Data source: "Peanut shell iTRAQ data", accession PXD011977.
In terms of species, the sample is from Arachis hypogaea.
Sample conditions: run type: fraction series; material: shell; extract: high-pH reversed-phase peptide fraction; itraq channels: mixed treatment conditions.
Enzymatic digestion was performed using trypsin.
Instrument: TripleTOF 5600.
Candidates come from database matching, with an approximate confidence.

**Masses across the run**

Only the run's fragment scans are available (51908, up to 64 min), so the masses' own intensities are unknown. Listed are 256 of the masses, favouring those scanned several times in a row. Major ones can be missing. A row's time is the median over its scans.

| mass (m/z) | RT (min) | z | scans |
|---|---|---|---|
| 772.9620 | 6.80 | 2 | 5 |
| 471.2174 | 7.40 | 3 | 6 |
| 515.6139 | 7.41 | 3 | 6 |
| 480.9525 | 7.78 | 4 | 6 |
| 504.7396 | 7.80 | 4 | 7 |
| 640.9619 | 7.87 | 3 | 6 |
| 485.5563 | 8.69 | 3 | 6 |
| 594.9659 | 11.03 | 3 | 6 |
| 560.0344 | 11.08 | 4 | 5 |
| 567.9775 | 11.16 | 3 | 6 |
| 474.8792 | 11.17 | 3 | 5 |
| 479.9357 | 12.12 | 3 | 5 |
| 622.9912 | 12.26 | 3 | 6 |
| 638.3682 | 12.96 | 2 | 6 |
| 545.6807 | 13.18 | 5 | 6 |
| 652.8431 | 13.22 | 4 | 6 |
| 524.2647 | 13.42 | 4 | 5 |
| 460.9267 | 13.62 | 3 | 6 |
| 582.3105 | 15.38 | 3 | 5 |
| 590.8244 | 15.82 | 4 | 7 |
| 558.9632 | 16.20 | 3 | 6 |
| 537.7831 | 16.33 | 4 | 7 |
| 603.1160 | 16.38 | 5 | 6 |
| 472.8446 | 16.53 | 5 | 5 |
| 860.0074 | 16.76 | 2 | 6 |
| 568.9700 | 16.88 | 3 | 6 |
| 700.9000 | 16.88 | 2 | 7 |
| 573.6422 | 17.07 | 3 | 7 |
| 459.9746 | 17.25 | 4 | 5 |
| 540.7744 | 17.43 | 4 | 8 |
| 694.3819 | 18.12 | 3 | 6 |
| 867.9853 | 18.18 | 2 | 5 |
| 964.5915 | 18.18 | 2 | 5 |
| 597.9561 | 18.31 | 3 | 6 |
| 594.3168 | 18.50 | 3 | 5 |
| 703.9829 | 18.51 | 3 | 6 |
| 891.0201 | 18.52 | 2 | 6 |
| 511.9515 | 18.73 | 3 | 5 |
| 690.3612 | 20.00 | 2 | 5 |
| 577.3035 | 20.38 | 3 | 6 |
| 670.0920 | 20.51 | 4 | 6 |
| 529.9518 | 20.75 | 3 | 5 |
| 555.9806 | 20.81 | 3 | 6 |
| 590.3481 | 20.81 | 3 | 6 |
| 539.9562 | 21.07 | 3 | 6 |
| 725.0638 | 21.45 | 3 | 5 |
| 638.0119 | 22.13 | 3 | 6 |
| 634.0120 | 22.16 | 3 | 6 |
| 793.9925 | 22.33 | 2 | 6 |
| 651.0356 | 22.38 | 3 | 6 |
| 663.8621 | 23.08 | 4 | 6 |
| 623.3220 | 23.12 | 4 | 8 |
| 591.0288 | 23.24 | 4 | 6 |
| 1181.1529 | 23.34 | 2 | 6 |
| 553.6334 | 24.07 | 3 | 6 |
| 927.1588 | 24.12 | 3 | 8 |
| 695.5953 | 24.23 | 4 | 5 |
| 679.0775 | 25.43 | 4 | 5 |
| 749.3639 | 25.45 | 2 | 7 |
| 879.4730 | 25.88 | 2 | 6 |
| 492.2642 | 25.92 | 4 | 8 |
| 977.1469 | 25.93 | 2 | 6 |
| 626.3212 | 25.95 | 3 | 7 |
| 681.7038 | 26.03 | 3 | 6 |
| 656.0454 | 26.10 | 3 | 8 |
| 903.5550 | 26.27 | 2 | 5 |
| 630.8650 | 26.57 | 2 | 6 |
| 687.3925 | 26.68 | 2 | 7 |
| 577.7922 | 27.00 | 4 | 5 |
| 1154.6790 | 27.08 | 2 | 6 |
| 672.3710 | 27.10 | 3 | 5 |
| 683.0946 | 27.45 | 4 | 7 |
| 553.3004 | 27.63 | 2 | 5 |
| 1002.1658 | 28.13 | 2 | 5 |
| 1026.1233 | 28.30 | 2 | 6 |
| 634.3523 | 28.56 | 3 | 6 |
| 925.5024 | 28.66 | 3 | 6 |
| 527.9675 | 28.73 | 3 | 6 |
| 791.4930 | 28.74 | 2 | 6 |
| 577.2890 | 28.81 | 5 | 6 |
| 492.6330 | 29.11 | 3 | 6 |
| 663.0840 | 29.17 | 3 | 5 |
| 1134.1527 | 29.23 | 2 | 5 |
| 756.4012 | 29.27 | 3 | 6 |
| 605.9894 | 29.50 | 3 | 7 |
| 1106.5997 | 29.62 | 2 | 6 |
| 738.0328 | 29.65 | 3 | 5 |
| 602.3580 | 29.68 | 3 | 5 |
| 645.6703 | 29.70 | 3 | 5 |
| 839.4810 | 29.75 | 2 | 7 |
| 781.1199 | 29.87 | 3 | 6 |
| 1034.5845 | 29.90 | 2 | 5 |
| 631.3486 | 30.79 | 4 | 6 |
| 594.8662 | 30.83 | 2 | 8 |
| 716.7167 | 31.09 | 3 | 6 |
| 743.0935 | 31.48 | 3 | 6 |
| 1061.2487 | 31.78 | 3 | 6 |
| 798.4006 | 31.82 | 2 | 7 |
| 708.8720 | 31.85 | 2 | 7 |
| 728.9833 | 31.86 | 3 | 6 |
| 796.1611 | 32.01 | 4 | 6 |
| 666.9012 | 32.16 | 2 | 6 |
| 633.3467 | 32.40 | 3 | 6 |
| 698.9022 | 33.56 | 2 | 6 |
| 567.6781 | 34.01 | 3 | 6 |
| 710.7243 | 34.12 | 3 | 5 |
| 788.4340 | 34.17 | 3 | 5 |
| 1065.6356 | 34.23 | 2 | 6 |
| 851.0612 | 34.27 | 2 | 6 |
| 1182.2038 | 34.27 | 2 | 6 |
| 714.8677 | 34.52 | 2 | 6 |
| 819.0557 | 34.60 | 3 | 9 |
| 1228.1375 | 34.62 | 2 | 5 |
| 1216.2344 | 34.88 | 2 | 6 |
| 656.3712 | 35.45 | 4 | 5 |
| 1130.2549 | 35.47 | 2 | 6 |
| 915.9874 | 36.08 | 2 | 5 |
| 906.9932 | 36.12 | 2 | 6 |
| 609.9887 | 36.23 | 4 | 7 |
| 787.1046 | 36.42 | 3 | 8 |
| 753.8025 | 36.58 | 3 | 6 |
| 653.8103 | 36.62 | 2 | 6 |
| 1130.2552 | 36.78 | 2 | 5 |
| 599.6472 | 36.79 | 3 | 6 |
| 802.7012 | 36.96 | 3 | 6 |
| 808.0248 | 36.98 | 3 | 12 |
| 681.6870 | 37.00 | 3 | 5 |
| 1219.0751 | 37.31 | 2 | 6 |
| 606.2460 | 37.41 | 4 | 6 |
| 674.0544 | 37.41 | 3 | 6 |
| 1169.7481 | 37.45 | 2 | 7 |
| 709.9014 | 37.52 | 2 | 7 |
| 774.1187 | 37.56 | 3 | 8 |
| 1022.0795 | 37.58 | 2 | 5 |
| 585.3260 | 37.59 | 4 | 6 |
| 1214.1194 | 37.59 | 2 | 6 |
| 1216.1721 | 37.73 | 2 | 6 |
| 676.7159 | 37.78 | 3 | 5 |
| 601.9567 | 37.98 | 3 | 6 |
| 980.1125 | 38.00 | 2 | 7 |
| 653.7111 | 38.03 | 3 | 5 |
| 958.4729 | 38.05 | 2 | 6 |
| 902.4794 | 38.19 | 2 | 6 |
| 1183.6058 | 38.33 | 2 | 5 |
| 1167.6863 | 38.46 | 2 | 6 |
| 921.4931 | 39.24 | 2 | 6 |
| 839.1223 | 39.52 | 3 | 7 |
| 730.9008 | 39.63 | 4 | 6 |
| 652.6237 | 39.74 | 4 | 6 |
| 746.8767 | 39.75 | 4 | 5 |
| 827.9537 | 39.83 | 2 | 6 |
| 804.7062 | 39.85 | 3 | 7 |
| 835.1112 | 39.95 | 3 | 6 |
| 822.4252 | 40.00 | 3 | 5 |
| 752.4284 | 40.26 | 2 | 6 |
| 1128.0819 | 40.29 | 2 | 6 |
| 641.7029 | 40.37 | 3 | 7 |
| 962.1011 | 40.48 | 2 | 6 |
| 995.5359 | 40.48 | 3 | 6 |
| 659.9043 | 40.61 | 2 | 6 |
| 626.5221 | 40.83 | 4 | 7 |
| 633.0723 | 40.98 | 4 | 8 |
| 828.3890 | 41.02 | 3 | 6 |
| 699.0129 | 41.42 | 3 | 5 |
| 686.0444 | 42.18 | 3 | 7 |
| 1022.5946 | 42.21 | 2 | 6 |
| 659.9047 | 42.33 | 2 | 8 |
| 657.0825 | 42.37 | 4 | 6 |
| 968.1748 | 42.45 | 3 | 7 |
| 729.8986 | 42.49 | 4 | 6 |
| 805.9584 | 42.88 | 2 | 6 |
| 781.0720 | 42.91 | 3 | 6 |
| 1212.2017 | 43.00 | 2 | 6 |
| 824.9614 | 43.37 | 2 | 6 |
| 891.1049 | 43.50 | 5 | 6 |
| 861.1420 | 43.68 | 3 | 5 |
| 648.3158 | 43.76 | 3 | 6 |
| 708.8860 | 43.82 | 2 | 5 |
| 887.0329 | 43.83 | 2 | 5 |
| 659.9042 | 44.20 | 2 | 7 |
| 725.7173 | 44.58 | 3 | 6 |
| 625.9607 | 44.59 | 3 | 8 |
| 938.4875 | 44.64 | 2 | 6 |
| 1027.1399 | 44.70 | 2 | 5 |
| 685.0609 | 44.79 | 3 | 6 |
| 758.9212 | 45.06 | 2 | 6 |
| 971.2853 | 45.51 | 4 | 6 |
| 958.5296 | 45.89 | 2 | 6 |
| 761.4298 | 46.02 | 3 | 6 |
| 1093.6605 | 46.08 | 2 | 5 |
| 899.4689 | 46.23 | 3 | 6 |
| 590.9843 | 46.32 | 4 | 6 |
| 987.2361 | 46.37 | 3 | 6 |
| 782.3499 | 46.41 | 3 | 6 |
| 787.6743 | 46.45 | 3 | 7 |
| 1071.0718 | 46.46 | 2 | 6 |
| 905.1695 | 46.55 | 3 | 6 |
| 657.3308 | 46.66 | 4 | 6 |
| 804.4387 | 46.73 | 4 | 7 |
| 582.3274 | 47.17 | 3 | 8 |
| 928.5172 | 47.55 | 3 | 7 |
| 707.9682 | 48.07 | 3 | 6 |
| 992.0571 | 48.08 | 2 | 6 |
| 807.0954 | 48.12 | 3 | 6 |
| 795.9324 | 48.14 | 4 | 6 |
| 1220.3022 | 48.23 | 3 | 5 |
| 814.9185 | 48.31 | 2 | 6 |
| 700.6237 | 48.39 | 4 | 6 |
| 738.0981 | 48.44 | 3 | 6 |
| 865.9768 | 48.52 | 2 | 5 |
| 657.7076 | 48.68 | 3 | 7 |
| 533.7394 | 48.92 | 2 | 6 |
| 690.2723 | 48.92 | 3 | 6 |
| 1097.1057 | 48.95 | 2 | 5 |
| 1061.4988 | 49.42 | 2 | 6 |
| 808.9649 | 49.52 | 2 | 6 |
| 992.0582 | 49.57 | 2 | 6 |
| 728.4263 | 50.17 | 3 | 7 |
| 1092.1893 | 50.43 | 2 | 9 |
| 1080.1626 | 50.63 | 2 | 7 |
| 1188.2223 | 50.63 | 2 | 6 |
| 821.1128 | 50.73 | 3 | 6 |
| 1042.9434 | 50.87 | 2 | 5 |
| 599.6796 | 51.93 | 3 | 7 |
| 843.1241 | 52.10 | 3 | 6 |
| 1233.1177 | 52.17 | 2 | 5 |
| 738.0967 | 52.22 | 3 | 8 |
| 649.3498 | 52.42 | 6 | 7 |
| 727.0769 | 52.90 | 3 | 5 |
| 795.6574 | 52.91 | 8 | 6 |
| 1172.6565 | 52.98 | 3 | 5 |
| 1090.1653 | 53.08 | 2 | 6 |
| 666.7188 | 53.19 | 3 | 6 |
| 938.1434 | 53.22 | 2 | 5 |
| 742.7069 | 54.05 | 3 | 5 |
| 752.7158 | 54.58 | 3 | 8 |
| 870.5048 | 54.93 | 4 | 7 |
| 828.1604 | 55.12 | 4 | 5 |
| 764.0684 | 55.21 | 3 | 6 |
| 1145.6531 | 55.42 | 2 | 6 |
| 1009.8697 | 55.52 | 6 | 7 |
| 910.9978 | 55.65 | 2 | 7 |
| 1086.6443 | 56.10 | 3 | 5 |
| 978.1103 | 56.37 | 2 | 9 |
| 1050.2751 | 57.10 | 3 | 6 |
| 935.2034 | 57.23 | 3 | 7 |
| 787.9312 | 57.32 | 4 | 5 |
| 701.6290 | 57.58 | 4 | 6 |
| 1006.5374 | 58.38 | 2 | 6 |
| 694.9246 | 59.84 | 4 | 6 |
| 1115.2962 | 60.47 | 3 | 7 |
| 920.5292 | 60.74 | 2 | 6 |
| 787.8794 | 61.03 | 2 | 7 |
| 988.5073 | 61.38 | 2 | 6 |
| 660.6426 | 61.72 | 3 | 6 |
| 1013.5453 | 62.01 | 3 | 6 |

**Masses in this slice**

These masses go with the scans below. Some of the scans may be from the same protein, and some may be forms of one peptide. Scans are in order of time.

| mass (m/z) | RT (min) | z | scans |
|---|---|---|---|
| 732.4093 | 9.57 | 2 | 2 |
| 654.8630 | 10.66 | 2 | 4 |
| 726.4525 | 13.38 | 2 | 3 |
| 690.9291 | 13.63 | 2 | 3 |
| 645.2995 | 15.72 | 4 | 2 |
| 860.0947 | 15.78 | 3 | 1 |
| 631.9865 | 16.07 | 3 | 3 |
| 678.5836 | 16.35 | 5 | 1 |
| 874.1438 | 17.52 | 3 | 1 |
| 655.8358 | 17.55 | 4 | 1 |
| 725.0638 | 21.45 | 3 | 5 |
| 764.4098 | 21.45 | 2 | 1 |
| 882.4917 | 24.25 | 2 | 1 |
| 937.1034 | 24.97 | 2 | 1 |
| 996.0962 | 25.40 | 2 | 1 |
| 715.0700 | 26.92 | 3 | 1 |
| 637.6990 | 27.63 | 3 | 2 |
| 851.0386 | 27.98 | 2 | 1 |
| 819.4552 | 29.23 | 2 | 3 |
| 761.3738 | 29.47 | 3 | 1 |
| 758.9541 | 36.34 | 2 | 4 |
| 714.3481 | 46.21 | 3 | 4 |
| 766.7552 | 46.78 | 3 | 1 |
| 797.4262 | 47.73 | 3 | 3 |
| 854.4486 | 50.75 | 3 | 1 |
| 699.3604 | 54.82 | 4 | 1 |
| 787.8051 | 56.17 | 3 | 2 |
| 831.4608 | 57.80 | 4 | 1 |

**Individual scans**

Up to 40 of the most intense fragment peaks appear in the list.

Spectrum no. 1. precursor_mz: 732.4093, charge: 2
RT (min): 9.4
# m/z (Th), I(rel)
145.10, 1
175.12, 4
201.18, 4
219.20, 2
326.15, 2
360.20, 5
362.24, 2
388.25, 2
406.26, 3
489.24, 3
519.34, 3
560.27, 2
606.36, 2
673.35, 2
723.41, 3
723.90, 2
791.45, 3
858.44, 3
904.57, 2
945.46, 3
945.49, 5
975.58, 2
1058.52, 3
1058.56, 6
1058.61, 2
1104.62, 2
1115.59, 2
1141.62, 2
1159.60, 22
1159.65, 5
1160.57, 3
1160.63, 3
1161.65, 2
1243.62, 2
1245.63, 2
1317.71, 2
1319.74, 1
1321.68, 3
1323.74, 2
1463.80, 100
Ions assigned:
175.12 y1
360.20 y3
489.24 y4
560.27 y5
673.35 y6
858.44 y8
945.49 y9
1058.56 y10
406.26 b1
519.34 b2
791.45 b5
975.58 b7
1104.62 b8
1161.65 b9
723.41 precursor-18(2+)
723.90 precursor-17(2+)
Leading candidate: [iTRAQ8plex]-TLSGQLAEGQR
Confidence: 99%

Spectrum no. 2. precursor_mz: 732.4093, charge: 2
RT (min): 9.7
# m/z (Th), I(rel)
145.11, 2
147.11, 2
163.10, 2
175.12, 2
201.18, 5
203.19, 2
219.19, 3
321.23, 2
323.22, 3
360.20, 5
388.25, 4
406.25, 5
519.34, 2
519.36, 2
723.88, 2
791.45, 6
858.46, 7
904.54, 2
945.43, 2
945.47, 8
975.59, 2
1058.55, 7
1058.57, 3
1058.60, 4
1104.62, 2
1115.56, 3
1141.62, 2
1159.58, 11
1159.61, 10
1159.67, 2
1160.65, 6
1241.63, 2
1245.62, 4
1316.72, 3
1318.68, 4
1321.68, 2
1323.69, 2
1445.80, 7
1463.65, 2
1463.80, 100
The same precursor as scan 1 and at about the same time. Shared peaks include scan 1's b2, b5, b7, b8, y3, y8, y9 and y10.
Ions assigned:
360.20 y3
858.46 y8
945.47 y9
1058.55 y10
406.25 b1
519.34 b2
791.45 b5
904.54 b6
975.59 b7
1104.62 b8
1463.80 precursor
Leading candidate: [iTRAQ8plex]-TLSGQLAEGQR
Confidence: 99%

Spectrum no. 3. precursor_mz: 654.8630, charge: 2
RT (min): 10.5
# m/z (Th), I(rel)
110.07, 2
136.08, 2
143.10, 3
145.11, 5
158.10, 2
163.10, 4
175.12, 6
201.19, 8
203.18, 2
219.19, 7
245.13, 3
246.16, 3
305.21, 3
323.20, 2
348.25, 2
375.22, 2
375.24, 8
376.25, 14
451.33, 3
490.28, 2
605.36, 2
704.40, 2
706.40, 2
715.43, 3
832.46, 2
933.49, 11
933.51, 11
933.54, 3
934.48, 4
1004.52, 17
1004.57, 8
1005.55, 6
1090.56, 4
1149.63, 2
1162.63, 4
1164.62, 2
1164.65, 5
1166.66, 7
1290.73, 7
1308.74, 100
Ions assigned:
175.12 y1
375.24 y3
704.40 y6
832.46 y7
933.49 y8
376.25 b1
605.36 b3
706.40 b4
245.13 y2-17
348.25 a1
1308.74 precursor
305.21 intact tag
Leading candidate: [iTRAQ8plex]-ATQTIDLSR
Confidence: 99%

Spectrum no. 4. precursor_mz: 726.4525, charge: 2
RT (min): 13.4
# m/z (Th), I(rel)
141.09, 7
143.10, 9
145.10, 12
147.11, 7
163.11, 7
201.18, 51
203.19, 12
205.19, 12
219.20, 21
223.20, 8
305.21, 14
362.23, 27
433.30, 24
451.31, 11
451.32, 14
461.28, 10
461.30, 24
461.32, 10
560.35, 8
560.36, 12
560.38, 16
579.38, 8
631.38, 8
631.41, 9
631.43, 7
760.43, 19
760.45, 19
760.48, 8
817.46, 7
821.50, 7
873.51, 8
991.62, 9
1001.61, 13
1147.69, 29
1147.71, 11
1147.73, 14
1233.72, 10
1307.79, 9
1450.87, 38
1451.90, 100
Ions assigned:
451.32 y1
579.38 y2
821.50 y4
991.62 y6
362.23 b1
461.30 b2
560.38 b3
631.41 b4
760.45 b5
1001.61 b7
433.30 a2
1451.90 precursor
305.21 intact tag
Leading candidate: [iTRAQ8plex]-GVVAEIQK[iTRAQ8plex]
Confidence: 99%

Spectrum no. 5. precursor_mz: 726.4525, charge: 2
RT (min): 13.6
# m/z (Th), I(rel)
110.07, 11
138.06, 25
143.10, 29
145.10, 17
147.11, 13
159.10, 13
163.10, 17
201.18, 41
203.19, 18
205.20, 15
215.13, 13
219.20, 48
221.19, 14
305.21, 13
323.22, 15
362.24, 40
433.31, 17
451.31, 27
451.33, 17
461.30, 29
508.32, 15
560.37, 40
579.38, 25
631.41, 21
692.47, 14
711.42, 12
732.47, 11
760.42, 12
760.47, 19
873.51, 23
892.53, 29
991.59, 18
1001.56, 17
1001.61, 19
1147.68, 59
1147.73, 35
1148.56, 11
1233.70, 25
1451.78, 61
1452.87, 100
Same precursor as scan 4 and at about the same time. Shared peaks include that scan's b1, b2, b3, b4, b7 and y2.
Ions assigned:
579.38 y2
692.47 y3
892.53 y5
991.59 y6
362.24 b1
461.30 b2
560.37 b3
631.41 b4
1001.61 b7
433.31 a2
305.21 intact tag
Leading candidate: [iTRAQ8plex]-GVVAEIQK[iTRAQ8plex]
Confidence: 99%

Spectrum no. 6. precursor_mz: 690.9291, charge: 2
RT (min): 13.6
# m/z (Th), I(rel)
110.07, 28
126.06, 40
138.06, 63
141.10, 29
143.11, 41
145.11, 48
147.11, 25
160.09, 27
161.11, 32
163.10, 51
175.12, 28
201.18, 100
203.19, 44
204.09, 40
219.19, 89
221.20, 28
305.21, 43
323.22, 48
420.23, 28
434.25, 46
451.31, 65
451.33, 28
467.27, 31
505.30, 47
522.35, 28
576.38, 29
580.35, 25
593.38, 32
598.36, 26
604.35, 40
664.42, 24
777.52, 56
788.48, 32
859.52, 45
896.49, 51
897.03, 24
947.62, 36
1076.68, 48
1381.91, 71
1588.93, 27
Ions assigned:
451.31 y1
522.35 y2
664.42 y4
777.52 y5
947.62 y7
434.25 b1
505.30 b2
604.35 b3
788.48 b5
859.52 b6
576.38 a3
305.21 intact tag
Leading candidate: [iTRAQ8plex]-EAVIAAAK[iTRAQ8plex]
Confidence: 99%

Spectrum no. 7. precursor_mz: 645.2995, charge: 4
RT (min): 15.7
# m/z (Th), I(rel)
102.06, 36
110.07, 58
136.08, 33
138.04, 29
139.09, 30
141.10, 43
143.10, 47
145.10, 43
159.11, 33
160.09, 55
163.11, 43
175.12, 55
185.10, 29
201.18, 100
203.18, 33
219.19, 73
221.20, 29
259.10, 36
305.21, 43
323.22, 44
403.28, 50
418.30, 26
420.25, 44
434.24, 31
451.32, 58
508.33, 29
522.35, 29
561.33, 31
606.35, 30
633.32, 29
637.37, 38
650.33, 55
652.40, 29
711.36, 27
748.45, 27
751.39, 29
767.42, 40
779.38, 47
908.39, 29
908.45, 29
Ions assigned:
451.32 y1
652.40 y4
767.42 y5
420.25 b1
650.33 b3
779.38 b4
102.06 imm. E
Leading candidate: [iTRAQ8plex]-DTEEEPSGLSGEEFDGSGK[iTRAQ8plex]
Confidence: 90%

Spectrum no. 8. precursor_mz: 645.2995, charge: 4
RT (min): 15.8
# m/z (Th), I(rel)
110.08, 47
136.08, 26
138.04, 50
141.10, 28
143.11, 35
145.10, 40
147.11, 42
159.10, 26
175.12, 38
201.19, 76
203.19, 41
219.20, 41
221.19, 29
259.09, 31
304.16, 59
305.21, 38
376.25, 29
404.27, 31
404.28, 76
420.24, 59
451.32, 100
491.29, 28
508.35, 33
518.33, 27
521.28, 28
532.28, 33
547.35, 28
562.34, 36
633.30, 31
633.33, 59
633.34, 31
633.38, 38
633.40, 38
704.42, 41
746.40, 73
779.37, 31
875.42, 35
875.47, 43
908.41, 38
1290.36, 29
The same precursor as scan 7 and at about the same time. The peaks in common include that scan's b1, b4 and y1.
Ions assigned:
451.32 y1
420.24 b1
779.37 b4
908.41 b5
305.21 intact tag
Leading candidate: [iTRAQ8plex]-DTEEEPSGLSGEEFDGSGK[iTRAQ8plex]
Confidence: 60%

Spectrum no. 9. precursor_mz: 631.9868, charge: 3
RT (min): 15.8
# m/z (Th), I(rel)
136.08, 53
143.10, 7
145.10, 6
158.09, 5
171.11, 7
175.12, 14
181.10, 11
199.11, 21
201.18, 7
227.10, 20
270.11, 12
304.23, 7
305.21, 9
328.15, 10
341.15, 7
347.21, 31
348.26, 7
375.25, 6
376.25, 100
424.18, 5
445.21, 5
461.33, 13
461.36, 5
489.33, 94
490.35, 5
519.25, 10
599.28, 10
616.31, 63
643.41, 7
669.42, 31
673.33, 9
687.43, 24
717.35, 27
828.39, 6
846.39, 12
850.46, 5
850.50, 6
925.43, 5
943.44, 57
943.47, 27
Ions assigned:
175.12 y1
347.21 y3
519.25 y5
616.31 y6
717.35 y7
846.39 y8
943.44 y9
376.25 b1
489.33 b2
687.43 b4
850.50 b5
158.09 y1-17
445.21 y4-17
599.28 y6-17
828.39 y8-18
925.43 y9-18
669.42 b4-18
348.26 a1
461.33 a2
227.10 internal PE
270.11 internal PGD
328.15 internal TPE
341.15 internal PGDA
136.08 imm. Y
305.21 intact tag
Leading candidate: [iTRAQ8plex]-ALPTYTPETPGDATR
Confidence: 99%

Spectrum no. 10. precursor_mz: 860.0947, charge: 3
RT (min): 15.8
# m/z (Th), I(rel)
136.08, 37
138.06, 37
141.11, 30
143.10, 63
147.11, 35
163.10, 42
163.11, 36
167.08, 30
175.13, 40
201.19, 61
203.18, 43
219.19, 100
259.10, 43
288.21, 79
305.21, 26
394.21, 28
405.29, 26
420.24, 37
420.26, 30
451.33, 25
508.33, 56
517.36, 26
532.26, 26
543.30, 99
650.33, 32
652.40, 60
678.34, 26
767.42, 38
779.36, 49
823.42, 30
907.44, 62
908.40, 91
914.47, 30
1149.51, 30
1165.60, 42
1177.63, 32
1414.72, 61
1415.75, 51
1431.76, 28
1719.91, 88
Same neutral mass as scan 7, in a different charge state and at about the same time. The peaks in common include scan 7's b1, b3, y4 and y5.
Ions assigned:
508.33 y2
652.40 y4
767.42 y5
914.47 y6
420.24 b1
650.33 b3
779.36 b4
908.40 b5
1149.51 b8
Leading candidate: [iTRAQ8plex]-DTEEEPSGLSGEEFDGSGK[iTRAQ8plex]
Confidence: 90%

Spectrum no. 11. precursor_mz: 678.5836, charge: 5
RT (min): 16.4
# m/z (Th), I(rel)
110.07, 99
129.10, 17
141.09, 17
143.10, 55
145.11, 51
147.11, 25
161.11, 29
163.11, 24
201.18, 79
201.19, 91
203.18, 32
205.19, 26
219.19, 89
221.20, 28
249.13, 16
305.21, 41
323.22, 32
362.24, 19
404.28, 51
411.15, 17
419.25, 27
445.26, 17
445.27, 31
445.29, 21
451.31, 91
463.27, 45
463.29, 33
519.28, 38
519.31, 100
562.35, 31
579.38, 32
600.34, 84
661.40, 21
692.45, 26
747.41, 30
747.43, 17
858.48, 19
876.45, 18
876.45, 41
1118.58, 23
Ions assigned:
451.31 y1
362.24 b1
463.27 b2
600.34 b3
747.41 b4
876.45 b5
1118.58 b7
445.27 b2-18
110.07 imm. H
305.21 intact tag
Leading candidate: [iTRAQ8plex]-GTHFEIEVK[iTRAQ8plex]PDDTVTEVK[iTRAQ8plex]K[iTRAQ8plex]
Confidence: 90%

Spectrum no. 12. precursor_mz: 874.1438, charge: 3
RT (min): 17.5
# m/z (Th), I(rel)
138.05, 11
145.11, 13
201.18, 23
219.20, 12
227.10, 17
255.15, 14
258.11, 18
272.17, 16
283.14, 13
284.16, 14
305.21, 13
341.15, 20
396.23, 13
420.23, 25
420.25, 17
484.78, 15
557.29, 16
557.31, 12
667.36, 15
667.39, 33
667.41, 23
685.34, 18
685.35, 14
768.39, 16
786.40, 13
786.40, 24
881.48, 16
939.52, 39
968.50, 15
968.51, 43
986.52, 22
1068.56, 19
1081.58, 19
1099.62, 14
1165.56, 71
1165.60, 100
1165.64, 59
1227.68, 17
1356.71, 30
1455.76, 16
Ions assigned:
272.17 y2
667.39 y6
939.52 y9
1068.56 y10
1165.60 y11
968.51 y18(2+)
420.23 b1
685.35 b3
786.40 b4
986.52 b6
1099.62 b7
1227.68 b8
1356.71 b9
1455.76 b10
255.15 y2-17
667.36 b3-18
768.39 b4-18
881.48 b5-18
1081.58 b7-18
968.50 b15-18(2+)
227.10 internal PE
283.14 internal PGQ
341.15 internal PEN
305.21 intact tag
Leading candidate: [iTRAQ8plex]-DHQTLSIQEVPENSAPGQLPR
Confidence: 99%

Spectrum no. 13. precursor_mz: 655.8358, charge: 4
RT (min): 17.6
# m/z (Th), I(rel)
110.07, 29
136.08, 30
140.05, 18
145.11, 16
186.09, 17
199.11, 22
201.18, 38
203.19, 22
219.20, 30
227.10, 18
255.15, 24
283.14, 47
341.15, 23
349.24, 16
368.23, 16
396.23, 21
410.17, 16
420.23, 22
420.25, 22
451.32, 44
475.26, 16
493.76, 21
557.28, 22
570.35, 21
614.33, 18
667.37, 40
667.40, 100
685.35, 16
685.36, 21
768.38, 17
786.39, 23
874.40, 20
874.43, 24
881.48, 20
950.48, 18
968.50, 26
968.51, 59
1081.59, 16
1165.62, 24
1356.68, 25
Same neutral mass as scan 12, in a different charge state and at about the same time. Shared peaks include scan 12's b3, b4, b9, y6 and y18(2+).
Ions assigned:
667.40 y6
968.51 y18(2+)
420.25 b1
685.36 b3
786.39 b4
493.76 b6(2+)
614.33 b8(2+)
1356.68 b9
255.15 y2-17
368.23 y3-17
768.38 b4-18
881.48 b5-18
1081.59 b7-18
968.50 b15-18(2+)
283.14 internal PGQ
110.07 imm. H
Leading candidate: [iTRAQ8plex]-DHQTLSIQEVPENSAPGQLPR
Confidence: 90%

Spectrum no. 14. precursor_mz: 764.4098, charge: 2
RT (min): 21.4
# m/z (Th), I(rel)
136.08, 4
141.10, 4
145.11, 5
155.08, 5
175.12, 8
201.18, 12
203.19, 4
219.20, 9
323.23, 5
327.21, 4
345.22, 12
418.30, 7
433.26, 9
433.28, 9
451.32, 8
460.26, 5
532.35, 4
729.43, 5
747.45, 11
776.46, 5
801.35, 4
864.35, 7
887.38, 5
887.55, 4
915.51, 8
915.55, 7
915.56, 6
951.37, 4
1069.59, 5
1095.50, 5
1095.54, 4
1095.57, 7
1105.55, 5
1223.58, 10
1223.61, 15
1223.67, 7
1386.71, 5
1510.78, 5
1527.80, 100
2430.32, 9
Ions assigned:
175.12 y1
345.22 y3
460.26 y4
1095.54 y9
776.46 b4
136.08 imm. Y
Leading candidate: [iTRAQ8plex]-QVLMYEDAVR
Confidence: 90%

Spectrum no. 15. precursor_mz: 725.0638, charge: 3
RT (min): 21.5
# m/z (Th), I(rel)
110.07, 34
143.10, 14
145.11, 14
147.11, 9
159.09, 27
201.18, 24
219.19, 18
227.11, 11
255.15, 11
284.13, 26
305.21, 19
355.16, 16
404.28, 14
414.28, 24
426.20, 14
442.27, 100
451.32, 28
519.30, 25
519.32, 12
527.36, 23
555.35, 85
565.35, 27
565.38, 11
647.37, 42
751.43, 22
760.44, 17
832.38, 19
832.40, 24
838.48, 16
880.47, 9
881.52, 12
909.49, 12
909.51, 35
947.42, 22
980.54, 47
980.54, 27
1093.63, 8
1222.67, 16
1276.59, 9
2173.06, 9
Ions assigned:
451.32 y1
565.35 y2
751.43 y3
880.47 y4
442.27 b1
555.35 b2
838.48 b5
909.51 b6
980.54 b7
1093.63 b8
1222.67 b9
647.37 b10(2+)
414.28 a1
527.36 a2
355.16 internal PEGA
110.07 imm. H
159.09 imm. W
305.21 intact tag
Leading candidate: [iTRAQ8plex]-HIPEGAALEAEWNK[iTRAQ8plex]
Confidence: 99%

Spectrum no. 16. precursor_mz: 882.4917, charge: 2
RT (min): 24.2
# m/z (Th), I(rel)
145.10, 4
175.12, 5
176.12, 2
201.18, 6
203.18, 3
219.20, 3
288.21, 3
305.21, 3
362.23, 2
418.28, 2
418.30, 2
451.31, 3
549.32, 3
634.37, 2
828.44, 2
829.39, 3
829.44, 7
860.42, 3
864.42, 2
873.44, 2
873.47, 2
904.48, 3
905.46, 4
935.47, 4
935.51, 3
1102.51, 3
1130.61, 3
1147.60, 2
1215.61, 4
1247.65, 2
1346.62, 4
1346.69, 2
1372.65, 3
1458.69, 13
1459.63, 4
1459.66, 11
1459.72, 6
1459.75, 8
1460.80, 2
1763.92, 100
Ions assigned:
175.12 y1
288.21 y2
1130.61 y10
1346.69 y12
418.30 b1
864.42 b5
1459.72 b11-17
873.47 precursor-18(2+)
Leading candidate: [iTRAQ8plex]-LTDDDITAVNNLR
Confidence: 90%

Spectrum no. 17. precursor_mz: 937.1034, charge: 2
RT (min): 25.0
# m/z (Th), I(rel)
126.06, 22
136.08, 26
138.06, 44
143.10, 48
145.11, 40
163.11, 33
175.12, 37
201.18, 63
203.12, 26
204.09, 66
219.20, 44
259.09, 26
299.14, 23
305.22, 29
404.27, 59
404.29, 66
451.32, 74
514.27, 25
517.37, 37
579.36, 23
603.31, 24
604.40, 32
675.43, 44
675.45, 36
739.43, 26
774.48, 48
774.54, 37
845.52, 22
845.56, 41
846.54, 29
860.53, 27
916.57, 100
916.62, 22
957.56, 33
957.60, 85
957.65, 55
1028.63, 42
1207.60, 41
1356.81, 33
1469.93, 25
Ions assigned:
451.32 y1
957.60 y6
1028.63 y7
1356.81 y11
517.37 b2
604.40 b3
675.43 b4
916.57 b7
Leading candidate: [iTRAQ8plex]-VISAVAAPPALQK[iTRAQ8plex]
Confidence: 98%

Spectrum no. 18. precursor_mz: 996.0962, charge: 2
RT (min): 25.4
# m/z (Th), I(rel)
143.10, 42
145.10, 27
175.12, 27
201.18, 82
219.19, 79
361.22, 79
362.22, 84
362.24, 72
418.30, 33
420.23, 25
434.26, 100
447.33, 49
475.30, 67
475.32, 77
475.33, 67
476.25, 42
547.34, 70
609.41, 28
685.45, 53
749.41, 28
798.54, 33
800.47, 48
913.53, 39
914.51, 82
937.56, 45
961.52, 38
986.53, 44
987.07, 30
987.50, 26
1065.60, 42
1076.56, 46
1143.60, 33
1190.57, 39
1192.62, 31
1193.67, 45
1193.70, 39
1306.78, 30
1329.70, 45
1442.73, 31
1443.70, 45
Ions assigned:
937.56 y7
1065.60 y9
1193.67 y11
1306.78 y12
362.24 b1
475.32 b2
685.45 b4
798.54 b5
447.33 a2
Leading candidate: [iTRAQ8plex]-GIPIIGAGAGTGISAK[iTRAQ8plex]
Confidence: 90%

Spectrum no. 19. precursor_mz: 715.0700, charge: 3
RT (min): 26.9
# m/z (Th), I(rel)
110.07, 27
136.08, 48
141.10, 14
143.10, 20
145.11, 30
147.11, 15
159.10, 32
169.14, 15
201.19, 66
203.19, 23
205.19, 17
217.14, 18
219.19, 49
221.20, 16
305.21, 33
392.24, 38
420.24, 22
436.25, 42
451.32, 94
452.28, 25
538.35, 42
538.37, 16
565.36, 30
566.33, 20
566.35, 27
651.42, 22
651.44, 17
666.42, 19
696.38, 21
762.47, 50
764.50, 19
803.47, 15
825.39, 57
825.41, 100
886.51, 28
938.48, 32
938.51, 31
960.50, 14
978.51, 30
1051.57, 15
Ions assigned:
451.32 y1
566.35 y2
762.47 y4
392.24 b1
825.41 b6
938.48 b7
1051.57 b8
305.21 intact tag
Leading candidate: [iTRAQ8plex]-SGGFGDILSDQPVDK[iTRAQ8plex]
Confidence: 99%

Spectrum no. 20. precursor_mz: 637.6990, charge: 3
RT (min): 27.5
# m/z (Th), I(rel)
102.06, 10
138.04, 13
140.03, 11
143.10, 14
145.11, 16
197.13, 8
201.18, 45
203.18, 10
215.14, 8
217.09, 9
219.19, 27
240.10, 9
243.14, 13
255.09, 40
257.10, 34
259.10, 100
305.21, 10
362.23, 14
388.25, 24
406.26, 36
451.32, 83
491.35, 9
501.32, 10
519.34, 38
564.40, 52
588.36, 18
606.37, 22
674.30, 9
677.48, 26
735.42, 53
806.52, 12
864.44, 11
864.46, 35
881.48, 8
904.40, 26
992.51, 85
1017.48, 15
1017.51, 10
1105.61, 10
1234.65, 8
Ions assigned:
451.32 y1
564.40 y2
677.48 y3
806.52 y4
406.26 b1
519.34 b2
606.37 b3
735.42 b4
864.46 b5
992.51 b6
1105.61 b7
1234.65 b8
588.36 b3-18
491.35 a2
305.21 intact tag
Leading candidate: [iTRAQ8plex]-TISEEQLELLK[iTRAQ8plex]
Confidence: 99%

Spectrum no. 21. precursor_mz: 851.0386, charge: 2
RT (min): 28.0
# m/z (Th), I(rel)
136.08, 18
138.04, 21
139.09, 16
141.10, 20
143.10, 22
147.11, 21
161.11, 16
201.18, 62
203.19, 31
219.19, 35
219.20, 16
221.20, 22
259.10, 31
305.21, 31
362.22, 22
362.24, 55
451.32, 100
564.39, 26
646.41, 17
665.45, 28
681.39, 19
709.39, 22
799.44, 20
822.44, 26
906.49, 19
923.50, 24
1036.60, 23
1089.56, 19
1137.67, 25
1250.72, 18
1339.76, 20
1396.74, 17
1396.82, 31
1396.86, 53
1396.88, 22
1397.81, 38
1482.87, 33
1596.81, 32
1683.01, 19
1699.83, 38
Ions assigned:
451.32 y1
564.39 y2
665.45 y3
362.24 b1
709.39 b4
923.50 b6
1036.60 b7
1137.67 b8
1250.72 b9
681.39 a4
305.21 intact tag
Leading candidate: [iTRAQ8plex]-GPSYLTLTLK[iTRAQ8plex]
Confidence: 99%

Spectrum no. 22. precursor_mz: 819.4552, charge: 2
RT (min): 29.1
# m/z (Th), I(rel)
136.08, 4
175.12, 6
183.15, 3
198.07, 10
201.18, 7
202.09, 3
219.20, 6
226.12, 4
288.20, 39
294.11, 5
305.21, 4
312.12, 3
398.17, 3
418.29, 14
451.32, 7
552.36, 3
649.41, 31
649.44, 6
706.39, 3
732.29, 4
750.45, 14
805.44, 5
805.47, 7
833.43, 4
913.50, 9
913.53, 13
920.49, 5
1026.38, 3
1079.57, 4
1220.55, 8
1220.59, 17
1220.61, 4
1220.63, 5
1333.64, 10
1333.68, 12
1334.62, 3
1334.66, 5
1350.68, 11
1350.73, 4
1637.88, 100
Ions assigned:
175.12 y1
288.20 y2
706.39 y6
805.47 y7
920.49 y8
1220.59 y12
418.29 b1
833.43 b6
1079.57 b8
1350.68 b11
805.44 a6
Leading candidate: [iTRAQ8plex]-IGGADDVFVGDIR
Confidence: 99%

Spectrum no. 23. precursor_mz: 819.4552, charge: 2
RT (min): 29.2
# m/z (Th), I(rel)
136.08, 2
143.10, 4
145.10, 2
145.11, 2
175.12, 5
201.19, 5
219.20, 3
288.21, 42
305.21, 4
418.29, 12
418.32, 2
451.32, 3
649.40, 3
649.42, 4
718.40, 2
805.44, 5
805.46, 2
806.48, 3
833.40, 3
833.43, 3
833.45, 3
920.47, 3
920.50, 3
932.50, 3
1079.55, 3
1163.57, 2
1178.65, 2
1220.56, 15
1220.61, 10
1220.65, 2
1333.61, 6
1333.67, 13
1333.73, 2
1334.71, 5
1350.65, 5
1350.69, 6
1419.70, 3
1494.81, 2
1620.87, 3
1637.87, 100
Same precursor as scan 22 and at about the same time. Shared peaks include scan 22's b6, b8, b11, y1, y2, y7, y8 and y12.
Ions assigned:
175.12 y1
288.21 y2
805.46 y7
920.50 y8
1163.57 y11
1220.61 y12
418.29 b1
718.40 b5
833.43 b6
932.50 b7
1079.55 b8
1178.65 b9
1350.69 b11
805.44 a6
305.21 intact tag
Leading candidate: [iTRAQ8plex]-IGGADDVFVGDIR
Confidence: 99%

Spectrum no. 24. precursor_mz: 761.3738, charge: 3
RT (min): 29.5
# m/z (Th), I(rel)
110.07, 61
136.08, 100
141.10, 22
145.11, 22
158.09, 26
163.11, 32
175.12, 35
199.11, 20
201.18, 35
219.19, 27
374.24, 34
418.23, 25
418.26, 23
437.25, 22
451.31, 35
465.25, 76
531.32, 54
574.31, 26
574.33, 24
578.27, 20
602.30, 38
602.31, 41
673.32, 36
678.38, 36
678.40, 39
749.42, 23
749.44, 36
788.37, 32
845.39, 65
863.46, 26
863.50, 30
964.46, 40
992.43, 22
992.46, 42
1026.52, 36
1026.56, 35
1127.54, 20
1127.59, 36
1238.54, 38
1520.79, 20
Ions assigned:
175.12 y1
418.23 y4
531.32 y5
678.40 y6
749.44 y7
863.46 y8
1026.52 y9
1127.59 y10
465.25 b1
602.30 b2
788.37 b4
845.39 b5
992.46 b6
578.27 b7(2+)
158.09 y1-17
1238.54 b8-18
437.25 a1
574.31 a2
110.07 imm. H
136.08 imm. Y
Leading candidate: [iTRAQ8plex]-C[Carbamidomethyl]HAN[Deamidated]GFYTYNAFITAAR
Confidence: 98%

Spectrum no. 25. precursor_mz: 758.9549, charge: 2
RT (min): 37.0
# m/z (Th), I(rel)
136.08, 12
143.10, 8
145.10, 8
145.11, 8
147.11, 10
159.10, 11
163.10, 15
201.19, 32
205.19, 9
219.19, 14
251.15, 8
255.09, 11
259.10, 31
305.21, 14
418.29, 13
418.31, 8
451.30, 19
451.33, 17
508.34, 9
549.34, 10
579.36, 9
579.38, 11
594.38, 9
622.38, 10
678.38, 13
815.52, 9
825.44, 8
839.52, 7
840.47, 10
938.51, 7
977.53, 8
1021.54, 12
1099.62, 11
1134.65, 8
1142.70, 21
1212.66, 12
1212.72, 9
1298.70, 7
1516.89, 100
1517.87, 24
Ions assigned:
579.38 y3
839.52 y5
1099.62 y7
549.34 b2
678.38 b3
825.44 b4
977.53 b6-18
305.21 intact tag
Leading candidate: [iTRAQ8plex]-LMEFIGAK[iTRAQ8plex]
Confidence: 65%

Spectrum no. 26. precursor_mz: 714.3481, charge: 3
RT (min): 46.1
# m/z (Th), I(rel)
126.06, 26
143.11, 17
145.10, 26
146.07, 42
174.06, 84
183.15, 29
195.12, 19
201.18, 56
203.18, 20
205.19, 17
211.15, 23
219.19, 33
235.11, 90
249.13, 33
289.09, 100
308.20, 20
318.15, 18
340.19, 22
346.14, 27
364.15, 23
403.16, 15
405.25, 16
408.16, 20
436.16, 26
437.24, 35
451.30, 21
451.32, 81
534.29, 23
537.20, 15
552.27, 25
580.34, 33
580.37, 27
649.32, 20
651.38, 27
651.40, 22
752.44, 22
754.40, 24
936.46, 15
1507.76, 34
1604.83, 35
Ions assigned:
451.32 y1
580.37 y2
651.40 y3
752.44 y4
754.40 y11(2+)
1604.83 y12
174.06 b1
289.09 b2
436.16 b3
537.20 b4
146.07 a1
408.16 a3
340.19 internal PIE
364.15 internal DFT
437.24 internal PPIE
552.27 internal PPIED
649.32 internal PPPIED
Leading candidate: [Acetyl]-MDFTPPPIEDGFTAEK[iTRAQ8plex]
Confidence: 99%

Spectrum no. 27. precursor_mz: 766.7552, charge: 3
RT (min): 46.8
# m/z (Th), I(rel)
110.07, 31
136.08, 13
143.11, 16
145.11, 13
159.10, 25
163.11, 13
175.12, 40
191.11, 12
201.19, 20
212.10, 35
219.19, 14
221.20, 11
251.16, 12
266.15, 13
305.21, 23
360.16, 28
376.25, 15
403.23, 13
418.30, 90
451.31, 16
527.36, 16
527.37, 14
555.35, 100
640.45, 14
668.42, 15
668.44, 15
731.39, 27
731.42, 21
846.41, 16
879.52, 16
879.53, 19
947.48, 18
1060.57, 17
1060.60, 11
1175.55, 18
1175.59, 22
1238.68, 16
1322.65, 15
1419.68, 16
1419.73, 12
Ions assigned:
403.23 y3
731.39 y6
947.48 y8
1060.57 y9
1175.59 y10
1322.65 y11
1419.73 y12
418.30 b1
555.35 b2
668.44 b3
879.53 b5
1238.68 b8
527.36 a2
640.45 a3
212.10 internal PN
360.16 internal PFD
110.07 imm. H
305.21 intact tag
Leading candidate: [iTRAQ8plex]-IHLPNPFDLTDSQILDR
Confidence: 99%

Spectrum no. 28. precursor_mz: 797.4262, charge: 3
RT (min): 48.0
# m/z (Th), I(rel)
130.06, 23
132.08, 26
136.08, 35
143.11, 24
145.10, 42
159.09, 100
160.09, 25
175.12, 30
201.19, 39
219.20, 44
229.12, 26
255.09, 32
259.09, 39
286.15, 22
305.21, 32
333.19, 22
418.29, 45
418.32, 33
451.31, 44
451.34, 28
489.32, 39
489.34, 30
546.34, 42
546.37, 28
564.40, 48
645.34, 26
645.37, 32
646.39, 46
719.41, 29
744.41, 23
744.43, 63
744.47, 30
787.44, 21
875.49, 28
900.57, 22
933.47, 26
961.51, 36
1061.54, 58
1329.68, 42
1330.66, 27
Ions assigned:
175.12 y1
333.19 y3
645.37 y7
744.43 y8
875.49 y9
1061.54 y10
418.29 b1
489.32 b2
1329.68 b12
159.09 imm. W
305.21 intact tag
Leading candidate: [iTRAQ8plex]-LAGPGSLGADGEWMVGAAIGTR
Confidence: 90%

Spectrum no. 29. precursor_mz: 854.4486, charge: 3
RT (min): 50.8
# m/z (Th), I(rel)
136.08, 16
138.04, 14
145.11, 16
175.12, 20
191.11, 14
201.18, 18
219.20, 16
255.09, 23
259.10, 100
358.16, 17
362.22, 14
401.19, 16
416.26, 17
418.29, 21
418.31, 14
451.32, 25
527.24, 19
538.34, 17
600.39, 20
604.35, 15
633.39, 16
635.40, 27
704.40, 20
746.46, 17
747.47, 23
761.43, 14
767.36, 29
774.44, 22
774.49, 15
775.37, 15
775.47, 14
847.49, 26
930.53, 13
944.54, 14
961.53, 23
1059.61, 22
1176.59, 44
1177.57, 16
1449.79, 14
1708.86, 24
Ions assigned:
175.12 y1
416.26 y3
600.39 y5
1176.59 y10
633.39 b3
746.46 b4
Leading candidate: [iTRAQ8plex]-LTNLPSLNDIGFEQDAILQR
Confidence: 80%

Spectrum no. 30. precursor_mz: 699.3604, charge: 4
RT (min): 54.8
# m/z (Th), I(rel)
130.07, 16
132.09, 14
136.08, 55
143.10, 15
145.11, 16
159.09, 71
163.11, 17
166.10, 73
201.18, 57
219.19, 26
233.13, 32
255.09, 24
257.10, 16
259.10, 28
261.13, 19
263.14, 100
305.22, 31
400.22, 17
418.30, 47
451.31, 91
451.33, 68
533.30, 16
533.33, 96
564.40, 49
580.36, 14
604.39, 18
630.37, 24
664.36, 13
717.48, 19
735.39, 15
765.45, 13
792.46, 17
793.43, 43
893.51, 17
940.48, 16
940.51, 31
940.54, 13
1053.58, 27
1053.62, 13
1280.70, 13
Ions assigned:
451.31 y1
564.40 y2
418.30 b1
533.33 b2
630.37 b3
793.43 b4
940.51 b5
1053.58 b6
1280.70 b8
136.08 imm. Y
Leading candidate: [iTRAQ8plex]-IDPYFILNPYC[Carbamidomethyl]NDDWLK[iTRAQ8plex]
Confidence: 99%

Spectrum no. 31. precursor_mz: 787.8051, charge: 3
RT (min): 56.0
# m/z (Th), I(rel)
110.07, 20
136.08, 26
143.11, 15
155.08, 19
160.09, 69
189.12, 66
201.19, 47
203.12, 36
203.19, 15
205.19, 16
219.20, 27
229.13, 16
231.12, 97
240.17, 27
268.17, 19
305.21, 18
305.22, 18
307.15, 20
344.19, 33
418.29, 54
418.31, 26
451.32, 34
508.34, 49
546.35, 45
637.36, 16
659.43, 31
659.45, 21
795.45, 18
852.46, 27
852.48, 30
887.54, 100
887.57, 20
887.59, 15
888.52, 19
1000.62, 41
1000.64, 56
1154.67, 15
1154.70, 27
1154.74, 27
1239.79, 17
Ions assigned:
451.32 y1
508.34 y2
795.45 y5
852.48 y6
418.29 b1
546.35 b2
659.43 b3
887.54 b5
1000.64 b6
1154.70 b8
Leading candidate: [iTRAQ8plex]-IQLLDLPGIIEGASEGK[iTRAQ8plex]
Confidence: 99%

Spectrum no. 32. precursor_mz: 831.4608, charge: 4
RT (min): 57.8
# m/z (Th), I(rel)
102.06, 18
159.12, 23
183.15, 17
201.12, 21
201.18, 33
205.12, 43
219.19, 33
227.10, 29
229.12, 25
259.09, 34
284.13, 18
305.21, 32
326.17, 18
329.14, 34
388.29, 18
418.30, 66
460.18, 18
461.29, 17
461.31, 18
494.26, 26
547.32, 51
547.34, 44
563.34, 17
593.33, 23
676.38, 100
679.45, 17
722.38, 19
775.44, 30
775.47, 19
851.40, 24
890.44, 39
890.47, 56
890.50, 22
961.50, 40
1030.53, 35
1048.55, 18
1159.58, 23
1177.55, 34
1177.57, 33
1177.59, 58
Ions assigned:
205.12 y2
418.30 b1
547.34 b2
676.38 b3
775.44 b4
890.47 b5
961.50 b6
1048.55 b7
1177.59 b8
1030.53 b7-18
1159.58 b8-18
201.12 internal LS
227.10 internal PE
229.12 internal EV
259.09 internal EE
284.13 internal GPE
326.17 internal PEV
593.33 internal PLGPEV
679.45 internal VFK[iTRAQ8plex]
102.06 imm. E
Leading candidate: [iTRAQ8plex]-LEEVDASEVEAVFK[iTRAQ8plex]PLGPEVEELSV
Confidence: 90%

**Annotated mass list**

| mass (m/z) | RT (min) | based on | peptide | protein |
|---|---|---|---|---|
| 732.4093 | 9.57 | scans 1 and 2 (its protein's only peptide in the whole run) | [iTRAQ8plex]-TLSGQLAEGQR | Enhancer of mRNA-decapping protein 4 WD40 repeat region domain-containing protein (A0A444ZD55) (rests on one peptide) |
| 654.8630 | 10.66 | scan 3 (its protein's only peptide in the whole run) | [iTRAQ8plex]-ATQTIDLSR | Leucine-rich repeat-containing N-terminal plant-type domain-containing protein (A0A445CLA4) (rests on one peptide) |
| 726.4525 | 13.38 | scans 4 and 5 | [iTRAQ8plex]-GVVAEIQK[iTRAQ8plex] | 3-hydroxyisobutyryl-CoA hydrolase (A0A445DXE5) |
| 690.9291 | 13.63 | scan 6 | [iTRAQ8plex]-EAVIAAAK[iTRAQ8plex] | transketolase (A0A445EA33) |
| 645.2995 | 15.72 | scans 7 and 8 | [iTRAQ8plex]-DTEEEPSGLSGEEFDGSGK[iTRAQ8plex] | Transcription elongation factor spt6 (A0A444YQ51) |
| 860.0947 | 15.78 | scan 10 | [iTRAQ8plex]-DTEEEPSGLSGEEFDGSGK[iTRAQ8plex] | Transcription elongation factor spt6 (A0A444YQ51) |
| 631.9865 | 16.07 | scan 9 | [iTRAQ8plex]-ALPTYTPETPGDATR | transketolase (A0A445EA33) |
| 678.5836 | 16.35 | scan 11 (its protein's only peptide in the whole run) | [iTRAQ8plex]-GTHFEIEVK[iTRAQ8plex]PDDTVTEVK[iTRAQ8plex]K[iTRAQ8plex] | Ubiquitin receptor RAD23 (A0A445BEN5) (rests on one peptide) |
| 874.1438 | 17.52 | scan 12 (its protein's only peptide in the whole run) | [iTRAQ8plex]-DHQTLSIQEVPENSAPGQLPR | DNA replication licensing factor MCM3 (A0A445DM54) (rests on one peptide) |
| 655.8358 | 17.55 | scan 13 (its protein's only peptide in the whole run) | [iTRAQ8plex]-DHQTLSIQEVPENSAPGQLPR | DNA replication licensing factor MCM3 (A0A445DM54) (rests on one peptide) |
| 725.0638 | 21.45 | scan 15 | [iTRAQ8plex]-HIPEGAALEAEWNK[iTRAQ8plex] | transketolase (A0A445EA33) |
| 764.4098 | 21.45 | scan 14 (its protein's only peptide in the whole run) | [iTRAQ8plex]-QVLMYEDAVR | Transglutaminase-like domain-containing protein (A0A444YKC6) (rests on one peptide) |
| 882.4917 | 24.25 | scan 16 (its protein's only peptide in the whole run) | [iTRAQ8plex]-LTDDDITAVNNLR | SNARE-interacting protein KEULE (A0A444WQL2) (rests on one peptide) |
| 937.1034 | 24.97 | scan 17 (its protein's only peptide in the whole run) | [iTRAQ8plex]-VISAVAAPPALQK[iTRAQ8plex] | uracil phosphoribosyltransferase (A0A445EBJ5) (rests on one peptide) |
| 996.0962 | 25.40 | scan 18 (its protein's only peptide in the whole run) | [iTRAQ8plex]-GIPIIGAGAGTGISAK[iTRAQ8plex] | Uncharacterized protein (A0A445EXA4) (rests on one peptide) |
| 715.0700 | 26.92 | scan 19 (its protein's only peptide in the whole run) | [iTRAQ8plex]-SGGFGDILSDQPVDK[iTRAQ8plex] | 6-phosphogluconate dehydrogenase, decarboxylating (A0A445B2A8) (rests on one peptide) |
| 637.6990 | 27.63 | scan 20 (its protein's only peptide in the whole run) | [iTRAQ8plex]-TISEEQLELLK[iTRAQ8plex] | Alpha-carbonic anhydrase domain-containing protein (A0A445E7P8) (rests on one peptide) |
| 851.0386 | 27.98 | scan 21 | [iTRAQ8plex]-GPSYLTLTLK[iTRAQ8plex] | Transcription elongation factor spt6 (A0A444YQ51) |
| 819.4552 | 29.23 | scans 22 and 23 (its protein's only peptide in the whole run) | [iTRAQ8plex]-IGGADDVFVGDIR | NAD(P)-binding domain-containing protein (A0A445EC07) (rests on one peptide) |
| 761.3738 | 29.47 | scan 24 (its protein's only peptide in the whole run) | [iTRAQ8plex]-C[Carbamidomethyl]HAN[Deamidated]GFYTYNAFITAAR | chitinase (A0A445EUL2) (rests on one peptide) |
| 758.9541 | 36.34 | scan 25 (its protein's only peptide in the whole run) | [iTRAQ8plex]-LMEFIGAK[iTRAQ8plex] (uncertain) | FAD/NAD(P)-binding domain-containing protein (A0A445E1C2), if the peptide is right (rests on one peptide) |
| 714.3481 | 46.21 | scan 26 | [Acetyl]-MDFTPPPIEDGFTAEK[iTRAQ8plex] | Inosine-5'-monophosphate dehydrogenase (A0A445EAD2) |
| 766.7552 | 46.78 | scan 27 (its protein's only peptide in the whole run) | [iTRAQ8plex]-IHLPNPFDLTDSQILDR | Protein SIEVE ELEMENT OCCLUSION B (A0A444XQ91) (rests on one peptide) |
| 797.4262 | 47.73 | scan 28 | [iTRAQ8plex]-LAGPGSLGADGEWMVGAAIGTR | Inosine-5'-monophosphate dehydrogenase (A0A445EAD2) |
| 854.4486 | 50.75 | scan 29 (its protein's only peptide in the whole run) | [iTRAQ8plex]-LTNLPSLNDIGFEQDAILQR (uncertain) | AAA+ ATPase domain-containing protein (A0A445EH35), if the peptide is right (rests on one peptide) |
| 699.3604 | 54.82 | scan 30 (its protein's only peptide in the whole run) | [iTRAQ8plex]-IDPYFILNPYC[Carbamidomethyl]NDDWLK[iTRAQ8plex] | Serine carboxypeptidase-like (A0A445AJ95) (rests on one peptide) |
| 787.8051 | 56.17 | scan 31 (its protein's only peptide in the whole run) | [iTRAQ8plex]-IQLLDLPGIIEGASEGK[iTRAQ8plex] | Developmentally-regulated G-protein (A0A444XHH6) (rests on one peptide) |
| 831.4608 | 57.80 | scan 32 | [iTRAQ8plex]-LEEVDASEVEAVFK[iTRAQ8plex]PLGPEVEELSV | 3-hydroxyisobutyryl-CoA hydrolase (A0A445DXE5) |

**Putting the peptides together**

- Scans 4, 5 and 32: 2 peptides of 3-hydroxyisobutyryl-CoA hydrolase (Ahy_A03g014327, A0A445DXE5). These scans cover residues 119-126 and 430-454 of its 454 residues.
- Scans 6, 9 and 15: 3 peptides of transketolase (Ahy_A02g006335, A0A445EA33). These scans cover residues 373-386, 417-431 and 728-735 of its 738 residues.
- Scans 7, 10 and 21: 2 peptides of Transcription elongation factor spt6 (Ahy_B06g083641, A0A444YQ51). These scans cover residues 124-142 and 1280-1289 of its 1647 residues. Scan 8 may belong here too.
- Scans 26 and 28: 2 peptides of Inosine-5'-monophosphate dehydrogenase (Ahy_A02g006598, A0A445EAD2). These scans cover residues 1-16 and 223-244 of its 600 residues.